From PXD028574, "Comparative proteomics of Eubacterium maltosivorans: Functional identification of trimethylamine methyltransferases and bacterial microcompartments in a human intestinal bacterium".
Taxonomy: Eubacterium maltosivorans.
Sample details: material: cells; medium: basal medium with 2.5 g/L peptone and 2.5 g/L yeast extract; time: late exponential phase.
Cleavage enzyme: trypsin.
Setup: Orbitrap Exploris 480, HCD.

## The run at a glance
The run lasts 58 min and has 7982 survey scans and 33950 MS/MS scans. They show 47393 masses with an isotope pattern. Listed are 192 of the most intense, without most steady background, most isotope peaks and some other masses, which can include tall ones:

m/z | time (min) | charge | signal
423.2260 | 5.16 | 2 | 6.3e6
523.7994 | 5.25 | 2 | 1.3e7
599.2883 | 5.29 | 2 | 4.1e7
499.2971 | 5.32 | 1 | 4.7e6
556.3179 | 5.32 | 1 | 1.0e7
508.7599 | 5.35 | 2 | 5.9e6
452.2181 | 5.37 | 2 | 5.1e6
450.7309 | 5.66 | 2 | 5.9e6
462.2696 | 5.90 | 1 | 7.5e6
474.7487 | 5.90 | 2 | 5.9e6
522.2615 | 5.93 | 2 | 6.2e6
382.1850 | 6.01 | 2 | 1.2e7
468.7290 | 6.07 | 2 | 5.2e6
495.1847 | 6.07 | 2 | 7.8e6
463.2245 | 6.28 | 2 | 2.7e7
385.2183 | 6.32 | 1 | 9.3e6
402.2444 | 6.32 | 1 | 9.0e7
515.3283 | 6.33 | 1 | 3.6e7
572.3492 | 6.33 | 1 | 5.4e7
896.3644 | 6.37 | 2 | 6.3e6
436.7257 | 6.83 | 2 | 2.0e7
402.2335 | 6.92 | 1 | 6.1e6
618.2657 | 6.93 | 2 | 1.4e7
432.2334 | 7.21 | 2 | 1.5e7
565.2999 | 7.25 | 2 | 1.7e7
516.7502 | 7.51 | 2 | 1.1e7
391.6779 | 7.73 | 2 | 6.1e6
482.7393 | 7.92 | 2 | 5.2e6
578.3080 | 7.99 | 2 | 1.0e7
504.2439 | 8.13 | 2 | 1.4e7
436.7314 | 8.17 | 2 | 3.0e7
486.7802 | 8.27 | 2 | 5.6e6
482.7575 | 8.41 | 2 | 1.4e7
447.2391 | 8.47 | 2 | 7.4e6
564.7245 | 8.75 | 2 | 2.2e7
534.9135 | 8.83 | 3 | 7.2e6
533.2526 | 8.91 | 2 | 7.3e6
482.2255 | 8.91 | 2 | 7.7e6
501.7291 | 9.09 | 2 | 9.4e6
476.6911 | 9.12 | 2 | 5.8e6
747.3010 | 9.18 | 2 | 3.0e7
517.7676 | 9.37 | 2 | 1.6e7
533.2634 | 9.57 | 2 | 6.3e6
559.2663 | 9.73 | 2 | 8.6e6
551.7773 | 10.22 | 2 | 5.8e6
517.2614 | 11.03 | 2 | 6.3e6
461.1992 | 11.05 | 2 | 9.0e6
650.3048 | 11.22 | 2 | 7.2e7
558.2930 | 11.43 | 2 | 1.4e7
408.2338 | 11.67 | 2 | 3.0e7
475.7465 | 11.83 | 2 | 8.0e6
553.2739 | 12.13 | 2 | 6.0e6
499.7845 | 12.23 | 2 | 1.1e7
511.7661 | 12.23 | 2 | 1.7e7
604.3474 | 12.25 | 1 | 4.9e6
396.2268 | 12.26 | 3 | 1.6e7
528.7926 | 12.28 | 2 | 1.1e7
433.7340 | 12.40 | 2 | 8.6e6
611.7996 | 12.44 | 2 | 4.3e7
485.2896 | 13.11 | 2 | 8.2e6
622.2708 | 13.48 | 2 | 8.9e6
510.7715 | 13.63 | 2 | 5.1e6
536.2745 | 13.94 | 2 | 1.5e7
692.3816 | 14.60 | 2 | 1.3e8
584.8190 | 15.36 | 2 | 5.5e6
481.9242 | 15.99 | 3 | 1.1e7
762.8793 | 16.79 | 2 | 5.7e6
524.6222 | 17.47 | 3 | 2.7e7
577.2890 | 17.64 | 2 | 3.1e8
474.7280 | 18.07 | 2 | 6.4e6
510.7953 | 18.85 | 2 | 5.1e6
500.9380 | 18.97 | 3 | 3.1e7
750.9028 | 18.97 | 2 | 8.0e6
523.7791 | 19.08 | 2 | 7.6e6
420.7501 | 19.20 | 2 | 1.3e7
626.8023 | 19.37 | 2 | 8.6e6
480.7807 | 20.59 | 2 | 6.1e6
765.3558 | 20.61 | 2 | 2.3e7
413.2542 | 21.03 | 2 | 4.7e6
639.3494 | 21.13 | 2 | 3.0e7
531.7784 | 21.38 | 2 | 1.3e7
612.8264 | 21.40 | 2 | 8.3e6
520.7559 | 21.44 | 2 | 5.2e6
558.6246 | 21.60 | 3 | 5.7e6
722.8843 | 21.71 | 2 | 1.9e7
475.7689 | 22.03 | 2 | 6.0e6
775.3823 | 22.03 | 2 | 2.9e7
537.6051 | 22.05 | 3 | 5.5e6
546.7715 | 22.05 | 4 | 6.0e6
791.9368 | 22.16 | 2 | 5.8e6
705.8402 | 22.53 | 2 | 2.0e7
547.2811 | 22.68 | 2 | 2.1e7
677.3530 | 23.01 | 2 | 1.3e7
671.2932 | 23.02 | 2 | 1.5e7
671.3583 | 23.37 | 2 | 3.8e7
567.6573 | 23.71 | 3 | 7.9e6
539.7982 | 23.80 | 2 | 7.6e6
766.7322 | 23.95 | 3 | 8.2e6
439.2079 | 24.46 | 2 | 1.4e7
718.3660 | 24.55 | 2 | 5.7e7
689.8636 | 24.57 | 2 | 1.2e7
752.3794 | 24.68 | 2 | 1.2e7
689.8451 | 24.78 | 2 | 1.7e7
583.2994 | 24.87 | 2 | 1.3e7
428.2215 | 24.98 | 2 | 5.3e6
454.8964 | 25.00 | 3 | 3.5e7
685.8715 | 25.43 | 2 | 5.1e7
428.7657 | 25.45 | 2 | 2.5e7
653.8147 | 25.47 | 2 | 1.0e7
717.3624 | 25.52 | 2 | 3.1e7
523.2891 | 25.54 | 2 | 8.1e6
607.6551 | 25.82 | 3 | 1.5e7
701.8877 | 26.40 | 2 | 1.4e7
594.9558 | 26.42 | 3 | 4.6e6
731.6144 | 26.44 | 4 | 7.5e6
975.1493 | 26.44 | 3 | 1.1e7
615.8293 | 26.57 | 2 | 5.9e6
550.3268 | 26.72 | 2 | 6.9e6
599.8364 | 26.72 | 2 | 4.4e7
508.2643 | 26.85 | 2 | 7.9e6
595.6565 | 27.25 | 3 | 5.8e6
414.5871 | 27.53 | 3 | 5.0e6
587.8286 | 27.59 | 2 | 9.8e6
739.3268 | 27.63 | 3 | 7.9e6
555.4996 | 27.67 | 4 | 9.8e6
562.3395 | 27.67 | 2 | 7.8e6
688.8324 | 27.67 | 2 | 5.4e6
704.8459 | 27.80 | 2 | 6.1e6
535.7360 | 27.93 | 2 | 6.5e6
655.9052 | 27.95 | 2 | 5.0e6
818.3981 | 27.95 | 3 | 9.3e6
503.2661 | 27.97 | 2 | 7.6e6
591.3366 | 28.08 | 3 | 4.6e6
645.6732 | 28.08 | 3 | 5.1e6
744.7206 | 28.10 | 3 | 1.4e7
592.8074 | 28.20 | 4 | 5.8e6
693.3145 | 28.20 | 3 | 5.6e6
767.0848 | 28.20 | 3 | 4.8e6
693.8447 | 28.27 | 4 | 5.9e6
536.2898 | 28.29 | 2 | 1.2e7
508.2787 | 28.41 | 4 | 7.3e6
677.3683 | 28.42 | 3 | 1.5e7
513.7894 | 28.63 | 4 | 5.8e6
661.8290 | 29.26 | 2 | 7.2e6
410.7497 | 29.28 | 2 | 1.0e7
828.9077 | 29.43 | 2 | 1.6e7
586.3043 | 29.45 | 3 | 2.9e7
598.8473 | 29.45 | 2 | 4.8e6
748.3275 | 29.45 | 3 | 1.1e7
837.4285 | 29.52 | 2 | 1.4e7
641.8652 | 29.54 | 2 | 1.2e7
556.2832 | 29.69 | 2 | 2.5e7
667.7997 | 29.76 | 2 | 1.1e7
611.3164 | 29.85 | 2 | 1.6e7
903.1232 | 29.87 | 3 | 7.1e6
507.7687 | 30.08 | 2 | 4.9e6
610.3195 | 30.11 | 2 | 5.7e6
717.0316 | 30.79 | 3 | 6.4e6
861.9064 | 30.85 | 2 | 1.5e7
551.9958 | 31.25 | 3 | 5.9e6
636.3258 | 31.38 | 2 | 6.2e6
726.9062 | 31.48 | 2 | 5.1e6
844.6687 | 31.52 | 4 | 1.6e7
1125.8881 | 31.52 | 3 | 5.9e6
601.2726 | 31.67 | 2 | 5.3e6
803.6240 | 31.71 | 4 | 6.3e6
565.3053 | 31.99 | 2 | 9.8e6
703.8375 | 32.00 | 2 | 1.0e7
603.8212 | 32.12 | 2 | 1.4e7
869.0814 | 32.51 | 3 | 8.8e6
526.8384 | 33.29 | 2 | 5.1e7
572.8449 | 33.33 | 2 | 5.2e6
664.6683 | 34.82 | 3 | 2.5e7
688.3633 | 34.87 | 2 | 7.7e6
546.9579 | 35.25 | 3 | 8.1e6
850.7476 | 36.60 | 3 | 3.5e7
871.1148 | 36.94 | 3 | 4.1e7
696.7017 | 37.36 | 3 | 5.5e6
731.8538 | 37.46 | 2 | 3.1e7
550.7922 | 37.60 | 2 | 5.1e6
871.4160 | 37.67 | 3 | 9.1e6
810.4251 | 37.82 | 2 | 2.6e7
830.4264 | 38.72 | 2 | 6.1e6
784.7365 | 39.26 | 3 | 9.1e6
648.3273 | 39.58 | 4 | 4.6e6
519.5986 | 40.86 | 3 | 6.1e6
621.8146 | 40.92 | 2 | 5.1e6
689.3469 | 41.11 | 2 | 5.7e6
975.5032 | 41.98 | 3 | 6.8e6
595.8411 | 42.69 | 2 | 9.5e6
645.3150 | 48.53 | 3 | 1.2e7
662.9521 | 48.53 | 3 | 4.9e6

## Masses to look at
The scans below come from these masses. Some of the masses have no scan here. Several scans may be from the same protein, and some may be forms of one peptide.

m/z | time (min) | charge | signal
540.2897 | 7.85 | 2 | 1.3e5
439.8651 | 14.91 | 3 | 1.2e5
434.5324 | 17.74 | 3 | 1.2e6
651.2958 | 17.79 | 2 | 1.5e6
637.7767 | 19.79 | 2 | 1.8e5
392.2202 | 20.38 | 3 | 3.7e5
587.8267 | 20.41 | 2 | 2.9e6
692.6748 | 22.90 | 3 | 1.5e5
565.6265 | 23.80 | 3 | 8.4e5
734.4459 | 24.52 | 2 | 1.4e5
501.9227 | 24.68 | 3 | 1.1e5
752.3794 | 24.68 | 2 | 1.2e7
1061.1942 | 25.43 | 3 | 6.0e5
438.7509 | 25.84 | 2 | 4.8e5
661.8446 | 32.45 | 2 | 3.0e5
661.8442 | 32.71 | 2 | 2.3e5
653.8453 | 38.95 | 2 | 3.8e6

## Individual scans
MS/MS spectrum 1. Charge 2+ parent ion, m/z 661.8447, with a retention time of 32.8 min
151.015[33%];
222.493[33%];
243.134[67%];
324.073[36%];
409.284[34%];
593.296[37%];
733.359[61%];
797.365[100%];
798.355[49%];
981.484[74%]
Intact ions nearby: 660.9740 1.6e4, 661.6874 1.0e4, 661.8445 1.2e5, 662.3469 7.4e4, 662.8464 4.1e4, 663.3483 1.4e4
Ions assigned:
593.296,y5
797.365,y7 +GM[+15.9949]
981.484,y9 +AL
243.134,b2 +EL
Best match: ELVALGM[+15.9949]LMSSR
Assignment confidence: moderate
Next best: ELVALGMLM[+15.9949]SSR (very weak)
Source protein: D-3-phosphoglycerate dehydrogenase (CPZ25_016590, A0A4P9CDB3)

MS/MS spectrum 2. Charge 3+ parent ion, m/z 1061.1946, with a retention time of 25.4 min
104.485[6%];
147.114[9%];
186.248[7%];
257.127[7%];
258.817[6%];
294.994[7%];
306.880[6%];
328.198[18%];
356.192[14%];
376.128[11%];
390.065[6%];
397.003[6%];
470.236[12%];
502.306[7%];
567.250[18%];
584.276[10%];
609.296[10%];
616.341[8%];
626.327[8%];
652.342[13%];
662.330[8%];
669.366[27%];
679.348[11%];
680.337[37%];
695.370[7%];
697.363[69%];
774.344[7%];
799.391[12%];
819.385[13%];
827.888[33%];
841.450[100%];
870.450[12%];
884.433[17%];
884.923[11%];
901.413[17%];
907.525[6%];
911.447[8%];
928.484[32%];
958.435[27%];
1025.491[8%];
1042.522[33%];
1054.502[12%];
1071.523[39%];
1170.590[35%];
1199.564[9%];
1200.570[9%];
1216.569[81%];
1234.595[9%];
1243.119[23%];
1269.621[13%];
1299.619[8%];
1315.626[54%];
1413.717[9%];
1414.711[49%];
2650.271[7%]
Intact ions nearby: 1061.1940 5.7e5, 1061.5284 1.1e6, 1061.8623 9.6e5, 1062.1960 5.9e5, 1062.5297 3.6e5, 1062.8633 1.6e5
Ions assigned:
147.114,y1 +K
502.306,y5
616.341,y6 +N
841.450,y9 +PGA
928.484,y10 +S
1042.522,y11 +N
1216.569,y12 +C[+71.0371]
1315.626,y13 +V
1414.711,y14 +V
1243.119,y24^2
1413.717,y27^2 +NNI
257.127,b4
356.192,b5 +V
470.236,b6 +N
584.276,b7 +N
697.363,b8 +I
799.391,b16^2
827.888,b17^2 +G
884.433,b18^2 +I
911.447,y10-NH3
1025.491,y11-NH3
1199.564,y12-NH3
1071.523,y21-H2O^2
1234.595,y24-NH3^2
567.250,b7-NH3
679.348,b8-H2O
680.337,b8-NH3
662.330,b14-NH3^2
819.385,b17-NH3^2
328.198,a5
669.366,a8
376.128,int(C[+71.0371]NS)
1200.570,y12-NH3 isotope
Best match: AGAGVNNIPLDKCSEQGIVVC[+71.0371]NSPGANANAVK
Assignment confidence: strong
Source protein: D-3-phosphoglycerate dehydrogenase (CPZ25_016590, A0A4P9CDB3)

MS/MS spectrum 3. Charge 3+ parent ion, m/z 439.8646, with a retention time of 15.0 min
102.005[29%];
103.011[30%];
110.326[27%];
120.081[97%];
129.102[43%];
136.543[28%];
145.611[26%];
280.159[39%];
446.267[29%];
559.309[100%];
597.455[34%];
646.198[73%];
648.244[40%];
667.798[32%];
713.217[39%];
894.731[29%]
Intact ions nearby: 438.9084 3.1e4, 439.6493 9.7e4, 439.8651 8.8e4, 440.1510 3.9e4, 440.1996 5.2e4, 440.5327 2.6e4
Ions assigned:
559.309,y5
280.159,y5^2
646.198,b5
129.102,y1-H2O
Best match: M[+15.9949]HDMDIPESVK
Assignment confidence: very weak
Next best: MHDM[+15.9949]DIPESVK (very weak)
Source protein: D-3-phosphoglycerate dehydrogenase (CPZ25_016590, A0A4P9CDB3), if the peptide is right

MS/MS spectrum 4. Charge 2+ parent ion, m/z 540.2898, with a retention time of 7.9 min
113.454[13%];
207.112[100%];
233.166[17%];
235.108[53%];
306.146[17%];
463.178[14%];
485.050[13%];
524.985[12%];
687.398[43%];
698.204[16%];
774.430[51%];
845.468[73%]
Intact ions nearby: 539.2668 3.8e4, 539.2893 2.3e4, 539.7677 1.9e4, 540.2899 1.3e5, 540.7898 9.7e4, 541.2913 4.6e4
Ions assigned:
687.398,y6
774.430,y7 +S
845.468,y8 +A
235.108,b2 +SF
306.146,b3 +A
207.112,a2
Best match: SFASPESVKK
Assignment confidence: strong
Source protein: ATP phosphoribosyltransferase regulatory subunit (hisZ, A0A4V1GM46)

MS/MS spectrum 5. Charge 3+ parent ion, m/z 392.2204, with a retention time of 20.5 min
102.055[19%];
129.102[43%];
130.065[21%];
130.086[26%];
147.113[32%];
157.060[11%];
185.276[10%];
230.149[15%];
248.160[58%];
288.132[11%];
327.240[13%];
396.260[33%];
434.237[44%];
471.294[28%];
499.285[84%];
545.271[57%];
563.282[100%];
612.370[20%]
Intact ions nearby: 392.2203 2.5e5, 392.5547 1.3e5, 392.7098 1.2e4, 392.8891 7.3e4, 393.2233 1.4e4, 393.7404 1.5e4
Ions assigned:
147.113,y1 +K
248.160,y2 +T
434.237,y3 +W
563.282,y4 +E
327.240,b3 +KVV
499.285,b5 +DG
612.370,b6 +I
129.102,y1-H2O
130.086,y1-NH3
230.149,y2-H2O
545.271,y4-H2O
471.294,a5
288.132,int(WT)
102.055,imm(E)
Best match: KVVDGIEWTK
Assignment confidence: very strong
Source protein: D-3-phosphoglycerate dehydrogenase (CPZ25_016590, A0A4P9CDB3)

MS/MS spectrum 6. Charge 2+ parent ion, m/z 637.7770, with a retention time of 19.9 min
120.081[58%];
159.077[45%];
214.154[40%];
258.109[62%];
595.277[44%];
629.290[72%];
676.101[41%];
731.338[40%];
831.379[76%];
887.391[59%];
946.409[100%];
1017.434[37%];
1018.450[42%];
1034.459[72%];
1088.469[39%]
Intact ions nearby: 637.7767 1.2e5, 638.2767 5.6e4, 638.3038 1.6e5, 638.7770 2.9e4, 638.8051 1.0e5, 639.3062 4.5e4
Ions assigned:
831.379,y6
946.409,y7 +D
1017.434,y8 +A
1088.469,y9 +A
258.109,b3 +ADA
159.077,a2
120.081,imm(F)
Best match: ADAADTMYFNR
Assignment confidence: strong
Source protein: Peptidase M16 (CPZ25_006510, A0A4P9C6H6)

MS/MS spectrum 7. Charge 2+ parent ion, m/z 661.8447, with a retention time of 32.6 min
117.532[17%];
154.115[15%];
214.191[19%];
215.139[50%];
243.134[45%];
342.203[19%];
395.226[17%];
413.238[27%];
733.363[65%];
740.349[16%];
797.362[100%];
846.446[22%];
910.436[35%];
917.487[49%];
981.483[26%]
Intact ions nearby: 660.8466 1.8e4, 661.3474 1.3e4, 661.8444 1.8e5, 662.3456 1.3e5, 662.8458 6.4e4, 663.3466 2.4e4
Ions assigned:
797.362,y7
981.483,y9 +AL
243.134,b2 +EL
342.203,b3 +V
413.238,b4 +A
733.363,y7-CH4SO
846.446,y8-CH4SO
917.487,y9-CH4SO
395.226,b4-H2O
215.139,a2
Best match: ELVALGMLM[+15.9949]SSR
Assignment confidence: weak
Next best: ELVALGM[+15.9949]LMSSR (very weak)
Source protein: D-3-phosphoglycerate dehydrogenase (CPZ25_016590, A0A4P9CDB3)

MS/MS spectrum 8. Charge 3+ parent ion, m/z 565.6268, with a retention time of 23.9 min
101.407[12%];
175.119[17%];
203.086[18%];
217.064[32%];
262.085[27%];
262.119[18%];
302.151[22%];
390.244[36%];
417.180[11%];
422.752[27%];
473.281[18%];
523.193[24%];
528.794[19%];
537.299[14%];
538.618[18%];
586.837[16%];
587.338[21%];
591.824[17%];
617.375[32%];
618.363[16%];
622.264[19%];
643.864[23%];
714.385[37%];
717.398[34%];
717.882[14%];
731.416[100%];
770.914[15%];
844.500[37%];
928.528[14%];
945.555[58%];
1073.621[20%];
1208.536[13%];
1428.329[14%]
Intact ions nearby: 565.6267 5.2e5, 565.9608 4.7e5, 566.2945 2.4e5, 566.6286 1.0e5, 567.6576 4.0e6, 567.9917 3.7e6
Ions assigned:
175.119,y1 +R
390.244,y3 +SK
617.375,y5 +NI
731.416,y6 +N
844.500,y7 +L
422.752,y7^2
945.555,y8 +T
473.281,y8^2
1073.621,y9 +Q
537.299,y9^2
586.837,y10^2 +V
643.864,y11^2 +N
717.398,y12^2 +F
262.085,b2 +M[+15.9949]N
523.193,b4 +FN
622.264,b5 +V
714.385,y6-NH3
928.528,y8-NH3
528.794,y9-NH3^2
262.119,int(NF)
587.338,y10^2 isotope
Best match: M[+15.9949]NFNVQTLNNISKR
Assignment confidence: very strong
Source protein: D-3-phosphoglycerate dehydrogenase (CPZ25_016590, A0A4P9CDB3)

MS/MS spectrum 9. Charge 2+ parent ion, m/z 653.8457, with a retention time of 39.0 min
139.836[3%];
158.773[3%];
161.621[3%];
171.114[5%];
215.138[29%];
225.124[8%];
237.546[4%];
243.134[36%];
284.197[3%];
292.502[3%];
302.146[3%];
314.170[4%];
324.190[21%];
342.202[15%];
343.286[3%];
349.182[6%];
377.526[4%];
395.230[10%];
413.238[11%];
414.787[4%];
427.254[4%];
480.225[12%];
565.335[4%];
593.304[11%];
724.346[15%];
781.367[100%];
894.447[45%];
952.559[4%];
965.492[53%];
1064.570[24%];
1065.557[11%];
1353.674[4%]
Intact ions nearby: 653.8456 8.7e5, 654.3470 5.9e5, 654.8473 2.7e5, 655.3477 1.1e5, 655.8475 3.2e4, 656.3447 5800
Ions assigned:
349.182,y3 +SSR
480.225,y4 +M
593.304,y5 +L
724.346,y6 +M
781.367,y7 +G
894.447,y8 +L
965.492,y9 +A
1064.570,y10 +V
243.134,b2 +EL
342.202,b3 +V
413.238,b4 +A
225.124,b2-H2O
324.190,b3-H2O
395.230,b4-H2O
565.335,b6-H2O
215.138,a2
171.114,int(VA)
284.197,int(LVA)
Best match: ELVALGMLMSSR
Assignment confidence: very strong
Source protein: D-3-phosphoglycerate dehydrogenase (CPZ25_016590, A0A4P9CDB3)

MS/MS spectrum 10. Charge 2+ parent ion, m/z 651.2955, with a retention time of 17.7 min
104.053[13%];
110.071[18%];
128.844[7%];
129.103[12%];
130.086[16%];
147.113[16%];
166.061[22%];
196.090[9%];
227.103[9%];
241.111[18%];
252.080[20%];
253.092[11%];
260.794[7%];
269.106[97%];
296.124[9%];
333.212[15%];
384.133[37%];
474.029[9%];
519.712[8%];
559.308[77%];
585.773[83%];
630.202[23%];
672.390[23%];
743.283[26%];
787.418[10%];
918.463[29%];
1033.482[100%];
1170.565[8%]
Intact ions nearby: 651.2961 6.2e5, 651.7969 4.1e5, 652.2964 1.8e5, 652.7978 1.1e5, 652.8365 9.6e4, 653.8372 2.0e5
Ions assigned:
147.113,y1 +K
333.212,y3 +SV
559.308,y5 +PE
672.390,y6 +I
787.418,y7 +D
918.463,y8 +M
1033.482,y9 +D
585.773,y10^2 +H
269.106,b2 +MH
384.133,b3 +D
630.202,b5 +MD
743.283,b6 +I
129.103,y1-H2O
130.086,y1-NH3
519.712,b9-H2O^2
241.111,a2
227.103,int(PE)
253.092,int(HD)
104.053,imm(M)
110.071,imm(H)
Best match: MHDMDIPESVK
Assignment confidence: very strong
Source protein: D-3-phosphoglycerate dehydrogenase (CPZ25_016590, A0A4P9CDB3)

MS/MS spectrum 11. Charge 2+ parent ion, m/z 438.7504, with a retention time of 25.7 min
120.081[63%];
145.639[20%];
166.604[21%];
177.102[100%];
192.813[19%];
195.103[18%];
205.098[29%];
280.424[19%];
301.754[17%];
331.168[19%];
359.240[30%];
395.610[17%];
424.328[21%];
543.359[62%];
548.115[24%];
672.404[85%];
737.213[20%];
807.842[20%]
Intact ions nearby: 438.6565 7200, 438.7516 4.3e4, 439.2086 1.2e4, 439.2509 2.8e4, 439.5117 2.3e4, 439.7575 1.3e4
Ions assigned:
359.240,y3 +IAR
543.359,y5 +AL
672.404,y6 +E
205.098,b2 +GF
177.102,a2
120.081,imm(F)
Best match: GFEALIAR
Assignment confidence: strong
Source protein: Peptidase M16 (CPZ25_006510, A0A4P9C6H6)

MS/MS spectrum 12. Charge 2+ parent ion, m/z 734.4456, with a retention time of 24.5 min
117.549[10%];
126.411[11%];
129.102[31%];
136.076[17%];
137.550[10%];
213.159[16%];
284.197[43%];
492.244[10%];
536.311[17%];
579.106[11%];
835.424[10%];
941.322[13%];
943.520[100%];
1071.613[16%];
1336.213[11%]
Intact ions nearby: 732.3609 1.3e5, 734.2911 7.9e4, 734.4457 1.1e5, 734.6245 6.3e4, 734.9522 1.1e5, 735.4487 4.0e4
Ions assigned:
943.520,y9
1071.613,y10 +K
536.311,y10^2
213.159,b2 +VL
284.197,b3 +A
Best match: VLALKPDATLAVTR
Assignment confidence: strong
Source protein: ATP phosphoribosyltransferase regulatory subunit (hisZ, A0A4V1GM46)

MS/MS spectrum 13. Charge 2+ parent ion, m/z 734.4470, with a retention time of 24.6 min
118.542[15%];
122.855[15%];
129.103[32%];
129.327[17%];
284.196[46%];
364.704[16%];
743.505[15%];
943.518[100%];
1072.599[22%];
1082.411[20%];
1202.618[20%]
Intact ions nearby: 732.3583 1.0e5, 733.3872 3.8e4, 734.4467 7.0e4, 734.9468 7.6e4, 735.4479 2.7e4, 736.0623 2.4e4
Ions assigned:
943.518,y9
284.196,b3 +VLA
Best match: VLALKPDATLAVTR
Assignment confidence: weak
Source protein: ATP phosphoribosyltransferase regulatory subunit (hisZ, A0A4V1GM46), if the peptide is right

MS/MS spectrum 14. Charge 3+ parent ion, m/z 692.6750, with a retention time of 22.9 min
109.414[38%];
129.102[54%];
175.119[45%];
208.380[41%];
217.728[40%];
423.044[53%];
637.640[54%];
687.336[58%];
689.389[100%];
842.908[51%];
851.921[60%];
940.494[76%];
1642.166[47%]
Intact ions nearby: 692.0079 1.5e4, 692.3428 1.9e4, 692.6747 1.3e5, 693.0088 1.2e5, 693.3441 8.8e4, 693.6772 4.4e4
Ions assigned:
175.119,y1 +R
689.389,y6
940.494,y9 +GGH
851.921,y15^2
842.908,y15-H2O^2
Best match: MNKENQFLMGGHTVSVQR
Assignment confidence: weak
Source protein: Peptidase M16 (CPZ25_006510, A0A4P9C6H6), if the peptide is right

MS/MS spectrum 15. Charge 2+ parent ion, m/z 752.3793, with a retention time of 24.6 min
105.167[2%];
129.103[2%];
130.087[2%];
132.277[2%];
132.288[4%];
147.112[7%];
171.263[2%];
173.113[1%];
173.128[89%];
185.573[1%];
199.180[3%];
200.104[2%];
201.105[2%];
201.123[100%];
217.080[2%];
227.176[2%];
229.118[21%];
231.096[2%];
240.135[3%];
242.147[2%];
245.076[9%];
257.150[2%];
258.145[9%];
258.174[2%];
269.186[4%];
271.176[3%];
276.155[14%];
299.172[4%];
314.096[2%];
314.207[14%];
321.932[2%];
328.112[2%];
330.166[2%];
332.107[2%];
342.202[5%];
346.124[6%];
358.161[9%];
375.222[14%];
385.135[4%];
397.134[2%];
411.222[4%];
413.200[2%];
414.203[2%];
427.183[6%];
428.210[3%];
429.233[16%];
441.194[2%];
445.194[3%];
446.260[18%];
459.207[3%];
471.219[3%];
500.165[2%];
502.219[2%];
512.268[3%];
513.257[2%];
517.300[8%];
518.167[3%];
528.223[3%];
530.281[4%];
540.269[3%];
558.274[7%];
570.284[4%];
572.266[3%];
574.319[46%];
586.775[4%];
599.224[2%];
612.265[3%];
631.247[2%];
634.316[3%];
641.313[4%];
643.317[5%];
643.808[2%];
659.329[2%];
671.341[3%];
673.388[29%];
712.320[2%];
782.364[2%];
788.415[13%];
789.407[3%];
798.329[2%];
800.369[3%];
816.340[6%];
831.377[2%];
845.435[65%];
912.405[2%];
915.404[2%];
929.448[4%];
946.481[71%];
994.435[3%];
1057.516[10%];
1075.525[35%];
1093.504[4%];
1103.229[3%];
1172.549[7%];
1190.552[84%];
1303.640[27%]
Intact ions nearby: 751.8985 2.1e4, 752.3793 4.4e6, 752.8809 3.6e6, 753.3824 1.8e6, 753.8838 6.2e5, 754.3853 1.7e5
Ions assigned:
147.112,y1 +K
276.155,y2 +E
375.222,y3 +V
446.260,y4 +A
517.300,y5 +A
574.319,y6 +G
673.388,y7 +V
788.415,y8 +D
845.435,y9 +G
946.481,y10 +T
1075.525,y11 +E
1190.552,y12 +D
1303.640,y13 +L
201.123,b2 +SL
314.207,b3 +L
429.233,b4 +D
558.274,b5 +E
659.329,b6 +T
831.377,b8 +GD
129.103,y1-H2O
130.087,y1-NH3
258.145,y2-H2O
929.448,y10-NH3
1057.516,y11-H2O
1172.549,y12-H2O
586.775,y12-H2O^2
643.317,y13-H2O^2
643.808,y13-NH3^2
411.222,b4-H2O
540.269,b5-H2O
641.313,b6-H2O
173.128,a2
530.281,a5
199.180,int(LL-CO)
200.104,int(GAA)
217.080,int(DE-CO)
227.176,int(LL)
229.118,int(LD)
231.096,int(ET)
245.076,int(DE)
299.172,int(VGAA)
328.112,int(DET-H2O)
342.202,int(LLD)
346.124,int(DET)
358.161,int(LDE)
459.207,int(LDET)
Best match: SLLDETGDVGAAVEK
Assignment confidence: very strong
Source protein: D-3-phosphoglycerate dehydrogenase (CPZ25_016590, A0A4P9CDB3)

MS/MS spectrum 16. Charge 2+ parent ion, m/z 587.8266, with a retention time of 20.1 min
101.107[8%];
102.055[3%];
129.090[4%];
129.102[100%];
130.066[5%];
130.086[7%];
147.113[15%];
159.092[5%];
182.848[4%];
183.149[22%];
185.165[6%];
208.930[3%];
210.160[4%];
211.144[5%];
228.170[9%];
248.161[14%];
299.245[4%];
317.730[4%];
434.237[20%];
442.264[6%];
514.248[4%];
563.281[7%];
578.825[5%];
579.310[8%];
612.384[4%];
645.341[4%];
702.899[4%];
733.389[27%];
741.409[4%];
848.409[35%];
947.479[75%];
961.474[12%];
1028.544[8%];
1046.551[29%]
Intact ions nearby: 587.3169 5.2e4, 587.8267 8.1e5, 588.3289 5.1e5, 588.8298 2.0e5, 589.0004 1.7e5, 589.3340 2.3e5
The same neutral mass as scan 5, in a different charge state and at about the same time. The peaks in common include scan 5's b6, y1, y2, y3 and y4.
Ions assigned:
147.113,y1 +K
248.161,y2 +T
434.237,y3 +W
563.281,y4 +E
733.389,y6 +GI
848.409,y7 +D
947.479,y8 +V
1046.551,y9 +V
228.170,b2 +KV
442.264,b4 +VD
612.384,b6 +GI
741.409,b7 +E
1028.544,b9 +WT
129.102,y1-H2O
130.086,y1-NH3
210.160,b2-H2O
211.144,b2-NH3
101.107,a1
299.245,a3
578.825,p-H2O^2
579.310,p-NH3^2
102.055,imm(E)
159.092,imm(W)
Best match: KVVDGIEWTK
Assignment confidence: very strong
Source protein: D-3-phosphoglycerate dehydrogenase (CPZ25_016590, A0A4P9CDB3)

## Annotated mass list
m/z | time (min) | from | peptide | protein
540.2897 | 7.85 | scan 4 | SFASPESVKK | hisZ
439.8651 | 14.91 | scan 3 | M[+15.9949]HDMDIPESVK (only a guess) | D-3-phosphoglycerate dehydrogenase (A0A4P9CDB3), if the peptide is right
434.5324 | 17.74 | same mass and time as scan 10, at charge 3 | MHDMDIPESVK | D-3-phosphoglycerate dehydrogenase (A0A4P9CDB3)
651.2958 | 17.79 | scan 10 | MHDMDIPESVK | D-3-phosphoglycerate dehydrogenase (A0A4P9CDB3)
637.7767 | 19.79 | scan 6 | ADAADTMYFNR | Peptidase M16 (A0A4P9C6H6)
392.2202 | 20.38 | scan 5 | KVVDGIEWTK | D-3-phosphoglycerate dehydrogenase (A0A4P9CDB3)
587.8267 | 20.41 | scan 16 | KVVDGIEWTK | D-3-phosphoglycerate dehydrogenase (A0A4P9CDB3)
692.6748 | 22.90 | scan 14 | MNKENQFLMGGHTVSVQR (uncertain) | Peptidase M16 (A0A4P9C6H6), if the peptide is right
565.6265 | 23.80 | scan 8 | M[+15.9949]NFNVQTLNNISKR | D-3-phosphoglycerate dehydrogenase (A0A4P9CDB3)
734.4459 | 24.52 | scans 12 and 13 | VLALKPDATLAVTR | hisZ
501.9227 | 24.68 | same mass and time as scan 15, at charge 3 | SLLDETGDVGAAVEK | D-3-phosphoglycerate dehydrogenase (A0A4P9CDB3)
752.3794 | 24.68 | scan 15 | SLLDETGDVGAAVEK | D-3-phosphoglycerate dehydrogenase (A0A4P9CDB3)
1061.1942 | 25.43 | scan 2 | AGAGVNNIPLDKCSEQGIVVC[+71.0371]NSPGANANAVK | D-3-phosphoglycerate dehydrogenase (A0A4P9CDB3)
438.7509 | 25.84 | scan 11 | GFEALIAR | Peptidase M16 (A0A4P9C6H6)
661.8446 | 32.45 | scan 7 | ELVALGMLM[+15.9949]SSR (site uncertain) | D-3-phosphoglycerate dehydrogenase (A0A4P9CDB3)
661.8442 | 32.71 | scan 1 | ELVALGM[+15.9949]LMSSR (site uncertain) | D-3-phosphoglycerate dehydrogenase (A0A4P9CDB3)
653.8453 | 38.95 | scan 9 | ELVALGMLMSSR | D-3-phosphoglycerate dehydrogenase (A0A4P9CDB3)

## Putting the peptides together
- Scans 1, 2, 5, 7, 8, 9, 10, 15 and 16: 6 peptides of D-3-phosphoglycerate dehydrogenase (CPZ25_016590, A0A4P9CDB3). These scans cover residues 1-14, 42-52 and 57-125 of its 389 residues. Scan 3 may belong here too.
- Scans 4 and 12: 2 peptides of ATP phosphoribosyltransferase regulatory subunit (hisZ, A0A4V1GM46). These scans cover residues 72-85 and 109-118 of its 417 residues. Scan 13 may belong here too.
- Scans 6 and 11: 2 peptides of Peptidase M16 (CPZ25_006510, A0A4P9C6H6). These scans cover residues 442-449 and 902-912 of its 972 residues. Scan 14 may belong here too.